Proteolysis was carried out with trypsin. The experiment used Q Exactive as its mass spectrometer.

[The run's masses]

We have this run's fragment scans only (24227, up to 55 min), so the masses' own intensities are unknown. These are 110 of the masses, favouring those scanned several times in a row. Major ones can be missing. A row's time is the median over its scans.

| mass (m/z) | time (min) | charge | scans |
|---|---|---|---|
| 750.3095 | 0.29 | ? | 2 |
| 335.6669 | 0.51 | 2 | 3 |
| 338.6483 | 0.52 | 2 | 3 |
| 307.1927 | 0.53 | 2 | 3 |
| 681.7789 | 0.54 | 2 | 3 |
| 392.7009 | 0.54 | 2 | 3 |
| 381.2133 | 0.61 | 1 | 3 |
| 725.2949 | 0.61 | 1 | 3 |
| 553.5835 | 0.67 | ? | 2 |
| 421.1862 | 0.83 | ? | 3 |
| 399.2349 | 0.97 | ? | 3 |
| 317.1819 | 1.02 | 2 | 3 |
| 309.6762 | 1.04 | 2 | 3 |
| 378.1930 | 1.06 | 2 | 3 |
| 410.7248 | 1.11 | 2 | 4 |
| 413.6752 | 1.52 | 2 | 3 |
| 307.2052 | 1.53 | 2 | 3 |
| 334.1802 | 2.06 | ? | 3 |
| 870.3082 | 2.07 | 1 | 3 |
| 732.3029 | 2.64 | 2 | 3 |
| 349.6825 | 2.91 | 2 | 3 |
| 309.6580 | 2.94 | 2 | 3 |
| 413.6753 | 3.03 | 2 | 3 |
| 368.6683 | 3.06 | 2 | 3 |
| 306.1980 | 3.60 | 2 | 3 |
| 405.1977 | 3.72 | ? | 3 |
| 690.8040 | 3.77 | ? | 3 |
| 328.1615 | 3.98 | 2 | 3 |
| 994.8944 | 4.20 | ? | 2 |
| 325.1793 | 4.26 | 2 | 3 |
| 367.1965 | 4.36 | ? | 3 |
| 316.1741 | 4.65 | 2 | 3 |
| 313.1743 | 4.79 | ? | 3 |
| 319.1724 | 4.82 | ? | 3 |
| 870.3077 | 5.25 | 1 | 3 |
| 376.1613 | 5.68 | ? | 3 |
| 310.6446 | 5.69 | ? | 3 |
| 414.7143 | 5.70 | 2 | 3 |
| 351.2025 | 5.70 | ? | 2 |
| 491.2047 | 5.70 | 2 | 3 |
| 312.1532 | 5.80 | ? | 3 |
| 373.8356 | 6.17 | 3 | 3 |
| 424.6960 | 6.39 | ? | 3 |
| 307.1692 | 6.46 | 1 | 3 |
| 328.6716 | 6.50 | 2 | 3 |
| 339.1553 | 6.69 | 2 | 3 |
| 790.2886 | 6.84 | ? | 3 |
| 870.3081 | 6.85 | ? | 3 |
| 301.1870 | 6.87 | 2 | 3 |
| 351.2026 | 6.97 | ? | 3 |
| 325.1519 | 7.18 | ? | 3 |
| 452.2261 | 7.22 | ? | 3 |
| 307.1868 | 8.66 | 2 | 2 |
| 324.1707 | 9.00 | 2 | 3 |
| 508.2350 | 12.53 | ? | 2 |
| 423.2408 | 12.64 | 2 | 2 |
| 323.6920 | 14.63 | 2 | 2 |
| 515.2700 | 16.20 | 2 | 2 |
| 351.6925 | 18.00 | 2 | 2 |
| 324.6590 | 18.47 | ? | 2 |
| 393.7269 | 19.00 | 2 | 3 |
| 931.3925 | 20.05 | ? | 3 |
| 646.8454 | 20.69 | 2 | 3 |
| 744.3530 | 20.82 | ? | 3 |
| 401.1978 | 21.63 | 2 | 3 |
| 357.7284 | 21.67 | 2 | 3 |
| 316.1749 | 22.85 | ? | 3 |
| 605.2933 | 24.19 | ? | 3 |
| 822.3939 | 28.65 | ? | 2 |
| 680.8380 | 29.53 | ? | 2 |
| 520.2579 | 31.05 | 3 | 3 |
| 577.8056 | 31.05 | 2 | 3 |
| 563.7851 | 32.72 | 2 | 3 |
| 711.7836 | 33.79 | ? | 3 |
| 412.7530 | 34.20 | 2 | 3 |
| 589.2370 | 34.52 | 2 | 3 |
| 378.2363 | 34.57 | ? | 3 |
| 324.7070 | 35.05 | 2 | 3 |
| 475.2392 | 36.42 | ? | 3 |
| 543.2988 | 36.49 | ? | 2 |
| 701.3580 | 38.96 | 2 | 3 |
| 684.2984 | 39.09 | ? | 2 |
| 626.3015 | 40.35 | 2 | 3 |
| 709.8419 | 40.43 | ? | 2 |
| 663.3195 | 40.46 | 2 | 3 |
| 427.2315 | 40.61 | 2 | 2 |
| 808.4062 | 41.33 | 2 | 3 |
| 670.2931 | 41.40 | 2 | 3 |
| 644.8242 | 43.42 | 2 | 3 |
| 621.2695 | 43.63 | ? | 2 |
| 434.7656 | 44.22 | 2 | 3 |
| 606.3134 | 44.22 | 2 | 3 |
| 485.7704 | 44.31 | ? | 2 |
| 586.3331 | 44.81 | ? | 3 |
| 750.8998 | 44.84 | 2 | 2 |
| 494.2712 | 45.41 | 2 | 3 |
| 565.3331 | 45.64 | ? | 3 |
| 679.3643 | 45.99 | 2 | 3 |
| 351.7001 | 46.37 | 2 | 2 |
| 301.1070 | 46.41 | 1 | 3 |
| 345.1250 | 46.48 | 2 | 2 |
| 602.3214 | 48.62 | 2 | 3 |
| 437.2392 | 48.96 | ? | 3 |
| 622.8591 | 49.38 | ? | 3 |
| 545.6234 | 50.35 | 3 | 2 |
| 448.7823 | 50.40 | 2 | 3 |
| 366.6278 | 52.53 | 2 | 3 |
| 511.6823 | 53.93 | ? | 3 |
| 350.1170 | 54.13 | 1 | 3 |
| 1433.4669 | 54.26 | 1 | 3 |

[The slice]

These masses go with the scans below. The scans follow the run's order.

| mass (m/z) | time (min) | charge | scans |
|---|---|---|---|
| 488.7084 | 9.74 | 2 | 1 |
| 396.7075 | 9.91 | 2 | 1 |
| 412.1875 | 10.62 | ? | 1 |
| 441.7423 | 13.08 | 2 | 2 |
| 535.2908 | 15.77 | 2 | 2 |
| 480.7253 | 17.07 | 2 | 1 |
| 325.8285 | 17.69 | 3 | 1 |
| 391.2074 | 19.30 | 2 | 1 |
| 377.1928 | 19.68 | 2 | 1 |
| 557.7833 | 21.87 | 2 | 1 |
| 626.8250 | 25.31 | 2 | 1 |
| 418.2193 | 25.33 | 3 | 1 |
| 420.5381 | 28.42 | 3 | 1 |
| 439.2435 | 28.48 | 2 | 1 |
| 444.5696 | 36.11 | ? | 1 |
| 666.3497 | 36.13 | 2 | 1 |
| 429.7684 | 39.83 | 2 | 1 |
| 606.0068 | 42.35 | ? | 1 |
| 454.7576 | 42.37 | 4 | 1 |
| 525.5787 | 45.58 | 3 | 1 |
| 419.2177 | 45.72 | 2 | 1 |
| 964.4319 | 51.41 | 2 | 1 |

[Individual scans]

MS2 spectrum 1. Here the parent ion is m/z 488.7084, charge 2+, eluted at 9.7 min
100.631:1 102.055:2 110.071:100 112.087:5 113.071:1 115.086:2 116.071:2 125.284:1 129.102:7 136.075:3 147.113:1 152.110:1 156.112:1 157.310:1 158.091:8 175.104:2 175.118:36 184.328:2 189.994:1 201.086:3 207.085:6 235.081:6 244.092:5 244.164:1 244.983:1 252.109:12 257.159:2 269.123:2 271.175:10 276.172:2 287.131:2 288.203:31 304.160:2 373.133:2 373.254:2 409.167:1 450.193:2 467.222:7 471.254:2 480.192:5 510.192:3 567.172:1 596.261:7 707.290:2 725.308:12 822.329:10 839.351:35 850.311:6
Ions assigned:
mz,ion
110.071,immonium H
175.118,y1
839.351,y6
252.109,b2
725.308,y5
822.329,y6-NH3
158.091,y1-NH3
467.222,y3
596.261,y4
235.081,b2-NH3
480.192,precursor-NH3++
112.087,immonium R-NH3
244.092,NE internal
136.075,immonium Y
510.192,b4
102.055,immonium E
707.290,y5-H2O
450.193,y3-NH3
373.133,NEE internal
304.160,y2
287.131,y2-NH3
ID: HNEEYER
Probability correct: 99%
Alternative assignments: none close

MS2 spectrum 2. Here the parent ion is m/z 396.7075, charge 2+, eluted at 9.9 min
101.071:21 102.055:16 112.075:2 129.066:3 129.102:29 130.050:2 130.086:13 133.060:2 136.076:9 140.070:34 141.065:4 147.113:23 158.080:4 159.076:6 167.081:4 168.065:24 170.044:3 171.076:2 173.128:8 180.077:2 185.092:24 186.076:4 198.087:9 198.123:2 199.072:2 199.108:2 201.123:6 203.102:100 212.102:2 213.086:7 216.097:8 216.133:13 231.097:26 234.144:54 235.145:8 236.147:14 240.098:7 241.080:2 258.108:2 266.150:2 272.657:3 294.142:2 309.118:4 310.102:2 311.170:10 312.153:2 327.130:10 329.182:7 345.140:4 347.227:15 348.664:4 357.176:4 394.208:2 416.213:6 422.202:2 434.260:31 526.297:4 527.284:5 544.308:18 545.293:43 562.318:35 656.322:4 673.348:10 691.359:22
Ions assigned:
mz,ion
203.102,a2
234.144,y2
545.293,y5-NH3
562.318,y5
434.260,y4
129.102,y1-H2O
231.097,b2
147.113,y1
691.359,y6
101.071,immonium Q
544.308,y5-H2O
102.055,immonium E
347.227,y3
130.086,y1-NH3
216.133,y2-H2O
311.170,QSL-H2O internal
673.348,y6-H2O
327.130,EQS-H2O internal
198.087,QS-H2O internal
235.145,y2 M+1
173.128,SL-CO internal
216.097,QS internal
213.086,b2-H2O
329.182,QSL internal
240.098,EQ-H2O internal
416.213,QSLS internal
201.123,SL internal
345.140,EQS internal
272.657,y5-H2O++
258.108,EQ internal
ID: TEQSLSK
Probability correct: 99%
Alternative assignments: none close

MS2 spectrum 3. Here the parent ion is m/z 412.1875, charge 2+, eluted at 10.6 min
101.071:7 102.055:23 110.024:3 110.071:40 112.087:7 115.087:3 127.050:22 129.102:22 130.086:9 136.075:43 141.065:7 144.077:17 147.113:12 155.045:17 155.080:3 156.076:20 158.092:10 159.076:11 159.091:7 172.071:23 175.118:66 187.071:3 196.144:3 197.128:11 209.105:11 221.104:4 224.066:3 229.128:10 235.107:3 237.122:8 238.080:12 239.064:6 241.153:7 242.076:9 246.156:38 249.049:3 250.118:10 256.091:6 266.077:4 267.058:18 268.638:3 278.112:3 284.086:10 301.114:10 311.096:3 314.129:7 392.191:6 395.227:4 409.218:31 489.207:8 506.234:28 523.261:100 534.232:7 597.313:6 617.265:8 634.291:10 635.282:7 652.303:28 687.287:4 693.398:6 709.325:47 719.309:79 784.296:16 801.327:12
Ions assigned:
mz,ion
523.261,y4
175.118,y1
709.325,y6
136.075,immonium Y
246.156,y2
409.218,y3
506.234,y4-NH3
652.303,y5
172.071,b2
102.055,immonium E
144.077,a2
155.045,b2-NH3
159.076,GE-CO internal
229.128,y2-NH3
158.092,y1-NH3
301.114,b3
634.291,y5-H2O
250.118,NY-CO internal
284.086,b3-NH3
635.282,y5-NH3
112.087,immonium R-NH3
392.191,y3-NH3
235.107,YA internal
278.112,NY internal
187.071,GE internal
ID: NGENYAR
Probability correct: 98%
Alternative assignments: none close

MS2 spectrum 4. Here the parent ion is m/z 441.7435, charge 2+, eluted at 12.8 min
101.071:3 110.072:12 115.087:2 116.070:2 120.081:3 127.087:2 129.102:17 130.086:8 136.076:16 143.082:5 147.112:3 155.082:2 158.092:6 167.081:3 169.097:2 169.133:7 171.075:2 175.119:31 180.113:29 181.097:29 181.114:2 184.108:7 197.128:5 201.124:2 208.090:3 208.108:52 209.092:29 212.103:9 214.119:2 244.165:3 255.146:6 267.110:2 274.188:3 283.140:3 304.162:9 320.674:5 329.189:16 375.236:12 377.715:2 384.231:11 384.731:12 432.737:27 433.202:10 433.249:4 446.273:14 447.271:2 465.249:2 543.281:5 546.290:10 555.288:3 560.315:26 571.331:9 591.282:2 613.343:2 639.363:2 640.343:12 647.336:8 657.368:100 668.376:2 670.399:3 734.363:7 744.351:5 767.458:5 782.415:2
Ions assigned:
mz,ion
657.368,y6
208.108,b2-H2O
175.119,y1
209.092,b2-NH3
432.737,precursor-H2O++
560.315,y5
329.189,y6++
446.273,y4
640.343,y6-NH3
375.236,y3
212.103,PN internal
184.108,PN-CO internal
158.092,y1-NH3
320.674,y6-NH3++
274.188,y2
283.140,PNA internal
101.071,a1
377.715,y7++
639.363,y6-H2O
201.124,TV internal
ID: QPPNATVR
Probability correct: 99%
Alternative assignments: none close

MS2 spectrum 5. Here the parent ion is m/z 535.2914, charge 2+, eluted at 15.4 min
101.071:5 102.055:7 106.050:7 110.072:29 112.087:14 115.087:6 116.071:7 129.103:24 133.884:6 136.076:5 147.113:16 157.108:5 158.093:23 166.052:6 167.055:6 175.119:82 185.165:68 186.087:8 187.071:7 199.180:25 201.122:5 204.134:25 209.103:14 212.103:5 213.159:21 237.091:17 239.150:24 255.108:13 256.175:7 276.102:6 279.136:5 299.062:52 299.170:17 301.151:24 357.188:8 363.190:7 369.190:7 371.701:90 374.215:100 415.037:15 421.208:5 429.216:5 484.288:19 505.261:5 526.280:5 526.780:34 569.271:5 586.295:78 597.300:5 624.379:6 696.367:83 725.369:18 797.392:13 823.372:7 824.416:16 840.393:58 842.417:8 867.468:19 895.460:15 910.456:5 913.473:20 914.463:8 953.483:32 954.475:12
Ions assigned:
mz,ion
374.215,y3
371.701,y6++
696.367,b6
175.119,y1
586.295,y5
185.165,a2
840.393,y7-NH3
526.780,precursor-NH3++
953.483,y8-NH3
158.093,y1-NH3
213.159,b2
867.468,a8
484.288,b4
725.369,y6-NH3
895.460,b8
112.087,immonium R-NH3
357.188,y3-NH3
369.190,DRP internal
363.190,y6-NH3++
569.271,y5-NH3
526.280,precursor-H2O++
101.071,immonium Q
157.108,y1-H2O
429.216,y7++
ID: VLDRPDQAR
Probability correct: 95%
Alternative assignments: none close

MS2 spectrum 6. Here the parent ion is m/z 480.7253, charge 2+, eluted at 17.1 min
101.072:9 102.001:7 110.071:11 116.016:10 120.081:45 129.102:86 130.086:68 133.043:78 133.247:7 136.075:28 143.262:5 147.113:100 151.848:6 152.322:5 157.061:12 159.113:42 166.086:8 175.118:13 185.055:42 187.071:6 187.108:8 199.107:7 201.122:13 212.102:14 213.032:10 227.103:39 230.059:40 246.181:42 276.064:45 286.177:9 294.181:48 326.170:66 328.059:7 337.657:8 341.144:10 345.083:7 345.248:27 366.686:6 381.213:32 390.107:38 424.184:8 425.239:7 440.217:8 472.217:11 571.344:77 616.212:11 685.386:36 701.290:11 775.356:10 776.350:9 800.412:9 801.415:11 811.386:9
Ions assigned:
mz,ion
147.113,y1
129.102,y1-H2O
133.043,a1
571.344,y5
130.086,y1-NH3
326.170,PEV internal
276.064,b2
246.181,y2
227.103,PE internal
390.107,b3
685.386,y6
345.248,y3
212.102,NP internal
341.144,NPE internal
286.177,y5++
800.412,y7
199.107,PE-CO internal
425.239,PEVV internal
ID: C[Carbamidomethyl]DNPEVVK
Probability correct: 99%
Alternative assignments: none close

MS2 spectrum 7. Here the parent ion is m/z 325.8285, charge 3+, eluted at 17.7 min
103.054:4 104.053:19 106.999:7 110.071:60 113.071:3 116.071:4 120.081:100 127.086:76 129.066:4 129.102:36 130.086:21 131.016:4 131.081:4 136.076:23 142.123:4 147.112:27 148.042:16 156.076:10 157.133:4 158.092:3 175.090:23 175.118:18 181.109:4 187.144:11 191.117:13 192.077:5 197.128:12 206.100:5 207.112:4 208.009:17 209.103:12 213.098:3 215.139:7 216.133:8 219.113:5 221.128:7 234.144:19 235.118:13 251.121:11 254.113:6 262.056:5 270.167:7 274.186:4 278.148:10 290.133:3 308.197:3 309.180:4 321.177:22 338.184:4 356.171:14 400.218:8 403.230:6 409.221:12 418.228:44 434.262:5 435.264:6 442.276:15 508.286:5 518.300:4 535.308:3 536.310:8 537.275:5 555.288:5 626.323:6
Ions assigned:
mz,ion
120.081,immonium F
110.071,immonium H
418.228,y4
129.102,y1-H2O
147.112,y1
175.090,a2
321.177,y3
130.086,y1-NH3
234.144,y2
104.053,immonium M
356.171,FAH internal
191.117,FA-CO internal
235.118,HP internal
209.103,AH internal
278.148,y5++
400.218,y4-H2O
216.133,y2-H2O
626.323,y6
537.275,y5-H2O
219.113,FA internal
555.288,y5
181.109,AH-CO internal
ID: AMFAHPSSK
Probability correct: 99%
Alternative assignments: none close

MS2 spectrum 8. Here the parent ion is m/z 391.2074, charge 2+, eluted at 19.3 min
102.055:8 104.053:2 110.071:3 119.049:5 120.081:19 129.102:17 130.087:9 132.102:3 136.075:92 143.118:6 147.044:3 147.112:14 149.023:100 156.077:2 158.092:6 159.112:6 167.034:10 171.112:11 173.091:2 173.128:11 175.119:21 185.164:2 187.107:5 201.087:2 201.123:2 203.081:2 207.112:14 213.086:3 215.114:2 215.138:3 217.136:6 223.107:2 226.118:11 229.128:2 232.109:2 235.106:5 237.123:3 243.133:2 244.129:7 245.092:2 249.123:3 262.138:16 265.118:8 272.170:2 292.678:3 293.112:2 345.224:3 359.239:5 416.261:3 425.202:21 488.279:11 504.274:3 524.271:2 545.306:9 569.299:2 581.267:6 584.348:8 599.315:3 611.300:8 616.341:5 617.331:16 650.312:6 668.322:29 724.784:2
Ions assigned:
mz,ion
136.075,immonium Y
668.322,y6
425.202,y3
129.102,y1-H2O
262.138,y2
147.112,y1
171.112,b2
130.087,y1-NH3
611.300,y5
244.129,y2-H2O
143.118,a2
650.312,y6-H2O
524.271,y4
ID: LGSVYDK
Probability correct: 99%
Alternative assignments: none close

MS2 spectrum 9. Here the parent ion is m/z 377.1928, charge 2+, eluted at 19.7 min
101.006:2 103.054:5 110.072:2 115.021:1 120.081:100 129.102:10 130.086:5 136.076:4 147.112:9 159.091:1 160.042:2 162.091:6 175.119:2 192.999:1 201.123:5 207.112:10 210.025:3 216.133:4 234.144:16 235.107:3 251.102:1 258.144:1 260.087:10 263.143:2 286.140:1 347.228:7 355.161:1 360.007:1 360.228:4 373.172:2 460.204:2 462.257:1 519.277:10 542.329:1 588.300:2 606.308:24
Ions assigned:
mz,ion
120.081,immonium F
606.308,y6
234.144,y2
519.277,y5
260.087,SGD internal
207.112,a2
129.102,y1-H2O
147.112,y1
347.228,y3
130.086,y1-NH3
201.123,LS internal
216.133,y2-H2O
235.107,b2
373.172,SGDL internal
588.300,y6-H2O
462.257,y4
286.140,GDL internal
ID: FSGDLSK
Probability correct: 99%
Alternative assignments: none close

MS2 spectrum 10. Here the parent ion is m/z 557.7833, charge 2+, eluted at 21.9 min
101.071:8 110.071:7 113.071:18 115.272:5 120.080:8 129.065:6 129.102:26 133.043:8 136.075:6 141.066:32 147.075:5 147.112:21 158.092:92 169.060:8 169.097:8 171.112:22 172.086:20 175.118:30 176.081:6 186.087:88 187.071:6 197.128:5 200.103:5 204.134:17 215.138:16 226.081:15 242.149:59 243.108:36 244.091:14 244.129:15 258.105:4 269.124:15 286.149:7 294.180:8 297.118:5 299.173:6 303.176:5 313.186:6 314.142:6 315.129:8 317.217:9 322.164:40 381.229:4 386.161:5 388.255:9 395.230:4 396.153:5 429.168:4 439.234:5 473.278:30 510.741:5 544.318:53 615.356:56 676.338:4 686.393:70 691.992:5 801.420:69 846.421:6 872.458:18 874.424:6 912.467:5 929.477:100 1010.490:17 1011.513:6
Ions assigned:
mz,ion
929.477,y10
158.092,a2
186.087,b2
686.393,y7
801.420,y8
242.149,LQ internal
615.356,y6
544.318,y5
243.108,b3
473.278,y4
175.118,y1
171.112,GL internal
872.458,y9
226.081,b3-NH3
244.091,GAD internal
169.060,b2-NH3
315.129,AGAD internal
101.071,immonium Q
286.149,y2-NH3
129.065,AG internal
299.173,GLQ internal
313.186,AAGL internal
187.071,AD internal
314.142,b4
200.103,AGA internal
303.176,y2
297.118,b4-NH3
429.168,b5
258.105,ADA internal
ID: NAGADAAAGLQR
Probability correct: 99%
Alternative assignments: none close

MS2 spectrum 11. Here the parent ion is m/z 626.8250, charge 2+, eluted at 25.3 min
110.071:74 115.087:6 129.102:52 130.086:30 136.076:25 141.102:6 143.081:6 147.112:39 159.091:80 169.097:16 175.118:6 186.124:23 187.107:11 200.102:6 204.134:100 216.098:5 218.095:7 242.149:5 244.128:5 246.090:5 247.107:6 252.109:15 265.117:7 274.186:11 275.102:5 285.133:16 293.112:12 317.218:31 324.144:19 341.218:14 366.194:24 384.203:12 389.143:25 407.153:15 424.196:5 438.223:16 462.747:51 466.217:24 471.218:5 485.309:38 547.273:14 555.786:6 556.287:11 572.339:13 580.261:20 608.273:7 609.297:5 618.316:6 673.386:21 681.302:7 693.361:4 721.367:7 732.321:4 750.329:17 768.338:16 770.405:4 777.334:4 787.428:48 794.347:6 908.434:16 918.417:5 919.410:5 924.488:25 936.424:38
Ions assigned:
mz,ion
204.134,y2
159.091,immonium W
110.071,immonium H
129.102,y1-H2O
462.747,y9++
787.428,y8
147.112,y1
936.424,b9
485.309,y5
317.218,y3
130.086,y1-NH3
924.488,y9
466.217,b4
186.124,y2-H2O
673.386,y7
580.261,b5
324.144,WH internal
750.329,b7-H2O
438.223,a4
169.097,PA internal
768.338,b7
908.434,a9
252.109,HN internal
547.273,y10-NH3++
572.339,y6
187.107,y2-NH3
681.302,b6
618.316,precursor-NH3++
143.081,b2
141.102,PA-CO internal
555.786,y10++
115.087,a2
424.196,b8-H2O++
216.098,NT internal
242.149,AIG internal
919.410,b9-NH3
918.417,b9-H2O
770.405,y8-NH3
ID: AAWHNTSPAIGK
Probability correct: 99%
Alternative assignments: none close

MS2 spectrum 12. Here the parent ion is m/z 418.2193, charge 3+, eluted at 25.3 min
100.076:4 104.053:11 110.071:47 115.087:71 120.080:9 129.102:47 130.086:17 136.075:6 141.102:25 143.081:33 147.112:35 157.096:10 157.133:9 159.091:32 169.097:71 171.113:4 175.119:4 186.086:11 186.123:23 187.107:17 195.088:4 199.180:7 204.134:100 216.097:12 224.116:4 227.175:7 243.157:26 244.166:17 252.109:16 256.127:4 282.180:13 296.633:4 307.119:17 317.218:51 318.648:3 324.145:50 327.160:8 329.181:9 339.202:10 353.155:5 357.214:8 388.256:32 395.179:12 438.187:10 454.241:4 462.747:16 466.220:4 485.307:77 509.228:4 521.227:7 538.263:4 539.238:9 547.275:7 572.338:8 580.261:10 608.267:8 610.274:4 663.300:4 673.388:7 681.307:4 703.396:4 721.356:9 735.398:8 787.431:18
The same neutral mass as scan 11, in a different charge state and at about the same time. Shared peaks include scan 11's y1, y2, y3, y5, y6, y7, y8 and y9++.
Ions assigned:
mz,ion
204.134,y2
485.307,y5
115.087,a2
169.097,PA internal
317.218,y3
324.145,WH internal
129.102,y1-H2O
110.071,immonium H
147.112,y1
143.081,b2
388.256,y4
159.091,immonium W
243.157,y5++
141.102,PA-CO internal
186.123,y2-H2O
787.431,y8
187.107,y2-NH3
130.086,y1-NH3
252.109,HN internal
462.747,y9++
282.180,PAI internal
216.097,NT internal
395.179,AWH internal
580.261,b5
339.202,PAIG internal
438.187,WHN internal
539.238,WHNT internal
572.338,y6
673.388,y7
547.275,y10-NH3++
353.155,HNT internal
171.113,IG internal
466.220,b4
681.307,b6
663.300,b6-H2O
256.127,SPA internal
509.228,AWHN internal
ID: AAWHNTSPAIGK
Probability correct: 99%
Alternative assignments: none close

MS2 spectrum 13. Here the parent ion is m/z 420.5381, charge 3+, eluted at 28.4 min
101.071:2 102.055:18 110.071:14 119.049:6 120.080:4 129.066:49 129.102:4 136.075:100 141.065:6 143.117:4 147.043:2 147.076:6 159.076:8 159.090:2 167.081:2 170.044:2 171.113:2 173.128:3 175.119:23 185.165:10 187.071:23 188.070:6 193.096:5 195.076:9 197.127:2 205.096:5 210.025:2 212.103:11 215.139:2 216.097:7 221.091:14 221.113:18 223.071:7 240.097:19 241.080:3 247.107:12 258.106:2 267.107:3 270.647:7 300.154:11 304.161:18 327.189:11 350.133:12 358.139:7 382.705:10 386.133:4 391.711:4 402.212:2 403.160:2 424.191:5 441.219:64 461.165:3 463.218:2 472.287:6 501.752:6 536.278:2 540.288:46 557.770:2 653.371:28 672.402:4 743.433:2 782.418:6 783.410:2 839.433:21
Ions assigned:
mz,ion
136.075,immonium Y
441.219,y3
540.288,y4
653.371,y5
187.071,GE internal
175.119,y1
839.433,y7
240.097,b2-H2O
102.055,a1
304.161,y2
221.113,y3++
221.091,YG internal
110.071,immonium H
350.133,YGE internal
327.189,y5++
300.154,GEL internal
382.705,y6-H2O++
159.076,GE-CO internal
270.647,y4++
501.752,y8++
782.418,y6
193.096,YG-CO internal
424.191,y3-NH3
391.711,y6++
267.107,HE internal
461.165,b4-NH3
241.080,b2-NH3
258.106,b2
101.071,immonium Q
463.218,YGEL internal
403.160,b3-H2O
ID: EQYGELVHER
Probability correct: 99%
Alternative assignments: none close

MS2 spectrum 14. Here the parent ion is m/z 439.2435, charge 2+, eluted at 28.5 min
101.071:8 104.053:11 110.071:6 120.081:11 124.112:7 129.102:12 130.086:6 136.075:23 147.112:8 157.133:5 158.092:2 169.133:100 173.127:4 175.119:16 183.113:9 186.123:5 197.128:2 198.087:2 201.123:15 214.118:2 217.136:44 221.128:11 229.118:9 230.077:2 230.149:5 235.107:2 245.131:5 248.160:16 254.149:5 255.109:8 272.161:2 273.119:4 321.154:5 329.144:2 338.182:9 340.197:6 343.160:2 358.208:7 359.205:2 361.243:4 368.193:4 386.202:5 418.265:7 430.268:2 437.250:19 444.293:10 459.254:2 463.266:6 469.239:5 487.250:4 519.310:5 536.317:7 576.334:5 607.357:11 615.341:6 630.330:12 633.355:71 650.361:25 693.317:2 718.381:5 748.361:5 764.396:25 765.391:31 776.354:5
Ions assigned:
mz,ion
633.355,y7
217.136,a2
764.396,y8
248.160,y2
201.123,y4-NH3++
129.102,y1-H2O
630.330,b7
104.053,immonium M
147.112,y1
418.265,y4
130.086,y1-NH3
615.341,y7-H2O
245.131,b2
519.310,y5
576.334,y6
254.149,TGL-H2O internal
230.149,y2-H2O
361.243,y3
273.119,GGTG internal
272.161,TGL internal
ID: LMGGTGLTK
Probability correct: 99%
Alternative assignments: none close

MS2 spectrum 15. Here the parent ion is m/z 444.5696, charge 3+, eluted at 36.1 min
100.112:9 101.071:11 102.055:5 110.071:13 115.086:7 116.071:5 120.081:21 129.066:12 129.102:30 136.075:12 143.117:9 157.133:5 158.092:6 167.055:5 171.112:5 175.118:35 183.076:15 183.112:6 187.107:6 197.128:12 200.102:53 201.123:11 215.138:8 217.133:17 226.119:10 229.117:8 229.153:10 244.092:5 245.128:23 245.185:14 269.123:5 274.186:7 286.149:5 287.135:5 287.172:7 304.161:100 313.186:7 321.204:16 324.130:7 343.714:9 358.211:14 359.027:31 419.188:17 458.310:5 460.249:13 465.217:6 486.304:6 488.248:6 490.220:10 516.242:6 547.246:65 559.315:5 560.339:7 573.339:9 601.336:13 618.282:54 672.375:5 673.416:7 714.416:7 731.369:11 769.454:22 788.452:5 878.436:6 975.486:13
Ions assigned:
mz,ion
304.161,y2
547.246,y5
618.282,y6
200.102,AGA internal
175.118,y1
245.128,PF internal
120.081,immonium F
217.133,PF-CO internal
419.188,y3
358.211,PFL internal
975.486,y9
601.336,b5
129.066,AG internal
101.071,AG-CO internal
201.123,a2
731.369,y7
490.220,y4
573.339,a5
229.117,b2
313.186,LAGA internal
714.416,b6
158.092,y1-NH3
486.304,KPFL internal
878.436,y8
488.248,y9++
286.149,y2-H2O
102.055,immonium E
287.135,y2-NH3
244.092,GAD internal
ID: LDKPFLAGADER
Probability correct: 99%
Alternative assignments: none close

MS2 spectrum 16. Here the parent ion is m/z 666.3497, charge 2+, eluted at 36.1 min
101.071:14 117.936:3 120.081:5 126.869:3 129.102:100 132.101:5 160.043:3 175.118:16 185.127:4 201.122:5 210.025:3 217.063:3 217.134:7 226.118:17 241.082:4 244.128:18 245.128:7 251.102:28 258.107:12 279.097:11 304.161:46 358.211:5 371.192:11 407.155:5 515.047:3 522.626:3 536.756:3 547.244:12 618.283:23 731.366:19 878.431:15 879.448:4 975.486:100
Same neutral mass as scan 15, in a different charge state and at about the same time. Shared peaks include that scan's y1, y2, y5, y6, y7, y8 and y9.
Ions assigned:
mz,ion
975.486,y9
304.161,y2
618.283,y6
731.366,y7
244.128,DK internal
175.118,y1
878.431,y8
547.244,y5
217.134,PF-CO internal
245.128,PF internal
358.211,PFL internal
120.081,immonium F
201.122,a2
185.127,LA internal
ID: LDKPFLAGADER
Probability correct: 99%
Alternative assignments: none close

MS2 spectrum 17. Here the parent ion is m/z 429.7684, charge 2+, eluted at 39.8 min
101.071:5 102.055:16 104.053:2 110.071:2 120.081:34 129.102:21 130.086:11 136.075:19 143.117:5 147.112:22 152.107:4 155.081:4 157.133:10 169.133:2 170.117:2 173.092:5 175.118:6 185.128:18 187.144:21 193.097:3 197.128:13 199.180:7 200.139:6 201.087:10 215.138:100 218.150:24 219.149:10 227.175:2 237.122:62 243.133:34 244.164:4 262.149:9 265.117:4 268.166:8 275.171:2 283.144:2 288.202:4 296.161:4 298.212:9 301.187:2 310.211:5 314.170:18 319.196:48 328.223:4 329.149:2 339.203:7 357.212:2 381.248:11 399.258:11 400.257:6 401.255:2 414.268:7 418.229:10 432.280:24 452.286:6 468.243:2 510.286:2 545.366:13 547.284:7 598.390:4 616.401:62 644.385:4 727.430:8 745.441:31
Ions assigned: no assignments
ID: not identified

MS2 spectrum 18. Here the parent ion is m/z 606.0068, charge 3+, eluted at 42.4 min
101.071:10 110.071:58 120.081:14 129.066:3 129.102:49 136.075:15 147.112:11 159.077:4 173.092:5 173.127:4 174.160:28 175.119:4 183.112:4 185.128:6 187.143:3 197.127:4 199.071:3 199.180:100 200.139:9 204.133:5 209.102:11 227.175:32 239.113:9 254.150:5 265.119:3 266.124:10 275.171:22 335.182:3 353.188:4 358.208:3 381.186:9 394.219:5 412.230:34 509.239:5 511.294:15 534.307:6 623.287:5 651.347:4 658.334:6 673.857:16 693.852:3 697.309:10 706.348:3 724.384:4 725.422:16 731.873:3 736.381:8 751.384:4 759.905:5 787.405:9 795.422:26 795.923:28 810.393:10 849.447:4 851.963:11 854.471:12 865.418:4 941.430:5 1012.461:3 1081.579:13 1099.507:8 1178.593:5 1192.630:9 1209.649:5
Ions assigned:
mz,ion
199.180,a2
110.071,immonium H
129.102,y1-H2O
412.230,y4
227.175,b2
795.923,y15++ M+1
795.422,y15++
275.171,y3
673.857,y12++
725.422,y7
511.294,y5
854.471,y8
147.112,y1
209.102,HA internal
851.963,y16++
266.124,HQ internal
101.071,immonium Q
239.113,TH internal
381.186,AATH internal
1192.630,b11
185.128,IA internal
394.219,y4-H2O
759.905,y14++
1209.649,y11
204.133,y2
173.092,AT internal
724.384,y13++
751.384,y14-NH3++
849.447,b8
129.066,AG internal
ID: IIAATHQNLETLVHAGK
Probability correct: 99%
Alternative assignments: none close

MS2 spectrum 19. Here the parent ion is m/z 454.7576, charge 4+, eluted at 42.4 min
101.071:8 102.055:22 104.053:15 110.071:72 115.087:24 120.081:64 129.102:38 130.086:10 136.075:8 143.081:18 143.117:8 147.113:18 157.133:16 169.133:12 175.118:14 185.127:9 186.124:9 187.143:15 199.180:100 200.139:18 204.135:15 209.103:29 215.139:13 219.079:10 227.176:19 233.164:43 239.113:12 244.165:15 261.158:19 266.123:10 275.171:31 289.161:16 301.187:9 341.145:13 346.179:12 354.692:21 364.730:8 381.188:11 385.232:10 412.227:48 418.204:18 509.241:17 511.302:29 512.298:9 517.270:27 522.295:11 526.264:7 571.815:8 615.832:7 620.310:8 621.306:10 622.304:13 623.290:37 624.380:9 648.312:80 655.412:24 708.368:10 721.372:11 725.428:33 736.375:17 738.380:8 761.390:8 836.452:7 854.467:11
The same neutral mass as scan 18, at another charge and at about the same time. Shared peaks include scan 18's b2, y1, y2, y3, y4, y5, y7 and y8.
Ions assigned:
mz,ion
199.180,a2
110.071,immonium H
412.227,y4
129.102,y1-H2O
725.428,y7
275.171,y3
511.302,y5
102.055,immonium E
227.176,b2
147.113,y1
204.135,y2
854.467,y8
381.188,AATH internal
130.086,y1-NH3
266.123,HAG internal
624.380,y6
186.124,y2-H2O
101.071,immonium Q
836.452,y8-H2O
ID: IIAATHQNLETLVHAGK
Probability correct: 99%
Alternative assignments: none close

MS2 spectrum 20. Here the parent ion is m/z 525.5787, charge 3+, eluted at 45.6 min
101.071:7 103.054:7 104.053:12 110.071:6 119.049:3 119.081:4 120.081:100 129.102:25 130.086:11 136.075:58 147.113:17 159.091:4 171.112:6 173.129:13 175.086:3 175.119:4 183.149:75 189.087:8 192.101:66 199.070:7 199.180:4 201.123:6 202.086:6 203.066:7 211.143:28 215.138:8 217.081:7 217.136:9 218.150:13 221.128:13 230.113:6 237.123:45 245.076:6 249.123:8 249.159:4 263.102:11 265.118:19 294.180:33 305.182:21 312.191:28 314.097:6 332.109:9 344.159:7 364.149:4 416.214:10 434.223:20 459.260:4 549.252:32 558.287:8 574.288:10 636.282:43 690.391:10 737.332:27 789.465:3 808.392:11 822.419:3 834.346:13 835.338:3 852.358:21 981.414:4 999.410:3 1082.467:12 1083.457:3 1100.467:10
Ions assigned:
mz,ion
120.081,immonium F
183.149,PI-CO internal
136.075,immonium Y
237.123,a2
636.282,y6
294.180,TPI-H2O internal
549.252,y5
312.191,TPI internal
211.143,PI internal
737.332,y7
129.102,y1-H2O
852.358,y8
305.182,y3
434.223,y4
265.118,b2
147.113,y1
221.128,TF-CO internal
218.150,y2
834.346,y8-H2O
1082.467,y10-H2O
263.102,FD internal
130.086,y1-NH3
1100.467,y10
416.214,y4-H2O
574.288,PITFD internal
332.109,SDE internal
189.087,TS internal
249.123,TF internal
558.287,b5-H2O
215.138,IT internal
217.081,DT internal
203.066,SD internal
199.070,DT-H2O internal
344.159,b3-H2O
245.076,DE internal
314.097,SDE-H2O internal
201.123,y2-NH3
364.149,TFD internal
981.414,y9-H2O
459.260,PITF internal
1083.457,y10-NH3
835.338,y8-NH3
ID: YTPITFDTSDESAK
Probability correct: 99%
Alternative assignments: none close

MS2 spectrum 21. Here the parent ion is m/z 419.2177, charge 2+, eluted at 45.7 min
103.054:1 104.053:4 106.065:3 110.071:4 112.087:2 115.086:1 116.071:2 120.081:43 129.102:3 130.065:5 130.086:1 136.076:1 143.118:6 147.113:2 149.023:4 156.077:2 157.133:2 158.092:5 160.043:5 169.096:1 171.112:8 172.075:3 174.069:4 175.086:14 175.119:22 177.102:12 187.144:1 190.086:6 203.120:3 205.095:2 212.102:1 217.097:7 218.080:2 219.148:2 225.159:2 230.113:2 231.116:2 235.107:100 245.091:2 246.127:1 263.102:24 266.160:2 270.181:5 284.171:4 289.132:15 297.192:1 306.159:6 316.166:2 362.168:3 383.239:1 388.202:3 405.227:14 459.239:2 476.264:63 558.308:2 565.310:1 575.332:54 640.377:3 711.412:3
Ions assigned:
mz,ion
235.107,a2
476.264,y4
575.332,y5
120.081,immonium F
263.102,b2
175.119,y1
289.132,y2-NH3
405.227,y3
171.112,VA internal
143.118,VA-CO internal
306.159,y2
158.092,y1-NH3
270.181,VAV internal
104.053,immonium M
203.120,VM-CO internal
388.202,y3-NH3
362.168,b3
459.239,y4-NH3
558.308,y5-NH3
245.091,b2-H2O
231.116,VM internal
112.087,immonium R-NH3
ID: DFVAVMR
Probability correct: 98%
Alternative assignments: none close

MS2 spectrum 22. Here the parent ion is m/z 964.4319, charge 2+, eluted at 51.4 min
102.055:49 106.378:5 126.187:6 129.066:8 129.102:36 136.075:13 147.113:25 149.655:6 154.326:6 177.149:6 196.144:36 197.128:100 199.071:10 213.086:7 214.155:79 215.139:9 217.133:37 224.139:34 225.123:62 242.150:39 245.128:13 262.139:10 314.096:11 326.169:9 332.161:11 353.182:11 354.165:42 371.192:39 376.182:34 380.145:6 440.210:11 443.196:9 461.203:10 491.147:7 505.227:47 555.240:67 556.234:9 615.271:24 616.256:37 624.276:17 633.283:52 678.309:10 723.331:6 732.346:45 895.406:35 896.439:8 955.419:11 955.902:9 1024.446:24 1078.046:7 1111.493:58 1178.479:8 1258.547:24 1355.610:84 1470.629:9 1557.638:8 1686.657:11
Ions assigned:
mz,ion
1355.610,y11
214.155,a2
555.240,b5-H2O
225.123,b2-NH3
1111.493,y9
633.283,y5
102.055,immonium E
505.227,y4
732.346,y6
354.165,b3-NH3
242.150,b2
371.192,b3
616.256,y5-NH3
217.133,PF-CO internal
129.102,y1-H2O
895.406,y7
224.139,b2-H2O
376.182,y3
147.113,y1
1024.446,y8
615.271,y5-H2O
1258.547,y10
136.075,immonium Y
245.128,PF internal
353.182,b3-H2O
332.161,PFS internal
440.210,b4-H2O
955.419,precursor-H2O++
678.309,y11++
262.139,y2
461.203,PFSE internal
1470.629,y12
213.086,DP internal
723.331,PFSEYV internal
380.145,SEY internal
ID: QLESDPFSEYVQENDK
Probability correct: 99%
Alternative assignments: none close

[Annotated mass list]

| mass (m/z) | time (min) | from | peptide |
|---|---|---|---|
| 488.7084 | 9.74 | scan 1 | HNEEYER |
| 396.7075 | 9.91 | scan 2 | TEQSLSK |
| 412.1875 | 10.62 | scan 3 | NGENYAR |
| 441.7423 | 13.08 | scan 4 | QPPNATVR |
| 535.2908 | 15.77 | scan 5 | VLDRPDQAR |
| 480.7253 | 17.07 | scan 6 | C[Carbamidomethyl]DNPEVVK |
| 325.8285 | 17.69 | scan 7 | AMFAHPSSK |
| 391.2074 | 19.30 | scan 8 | LGSVYDK |
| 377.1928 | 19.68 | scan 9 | FSGDLSK |
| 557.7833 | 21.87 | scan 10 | NAGADAAAGLQR |
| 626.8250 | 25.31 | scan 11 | AAWHNTSPAIGK |
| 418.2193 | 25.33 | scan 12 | AAWHNTSPAIGK |
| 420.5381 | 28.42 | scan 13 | EQYGELVHER |
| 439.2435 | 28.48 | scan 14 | LMGGTGLTK |
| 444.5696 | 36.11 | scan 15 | LDKPFLAGADER |
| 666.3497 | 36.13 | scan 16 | LDKPFLAGADER |
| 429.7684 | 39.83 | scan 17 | unlabelled |
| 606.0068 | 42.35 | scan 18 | IIAATHQNLETLVHAGK |
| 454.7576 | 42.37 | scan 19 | IIAATHQNLETLVHAGK |
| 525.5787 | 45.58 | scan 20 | YTPITFDTSDESAK |
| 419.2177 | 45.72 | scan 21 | DFVAVMR |
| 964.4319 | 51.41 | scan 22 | QLESDPFSEYVQENDK |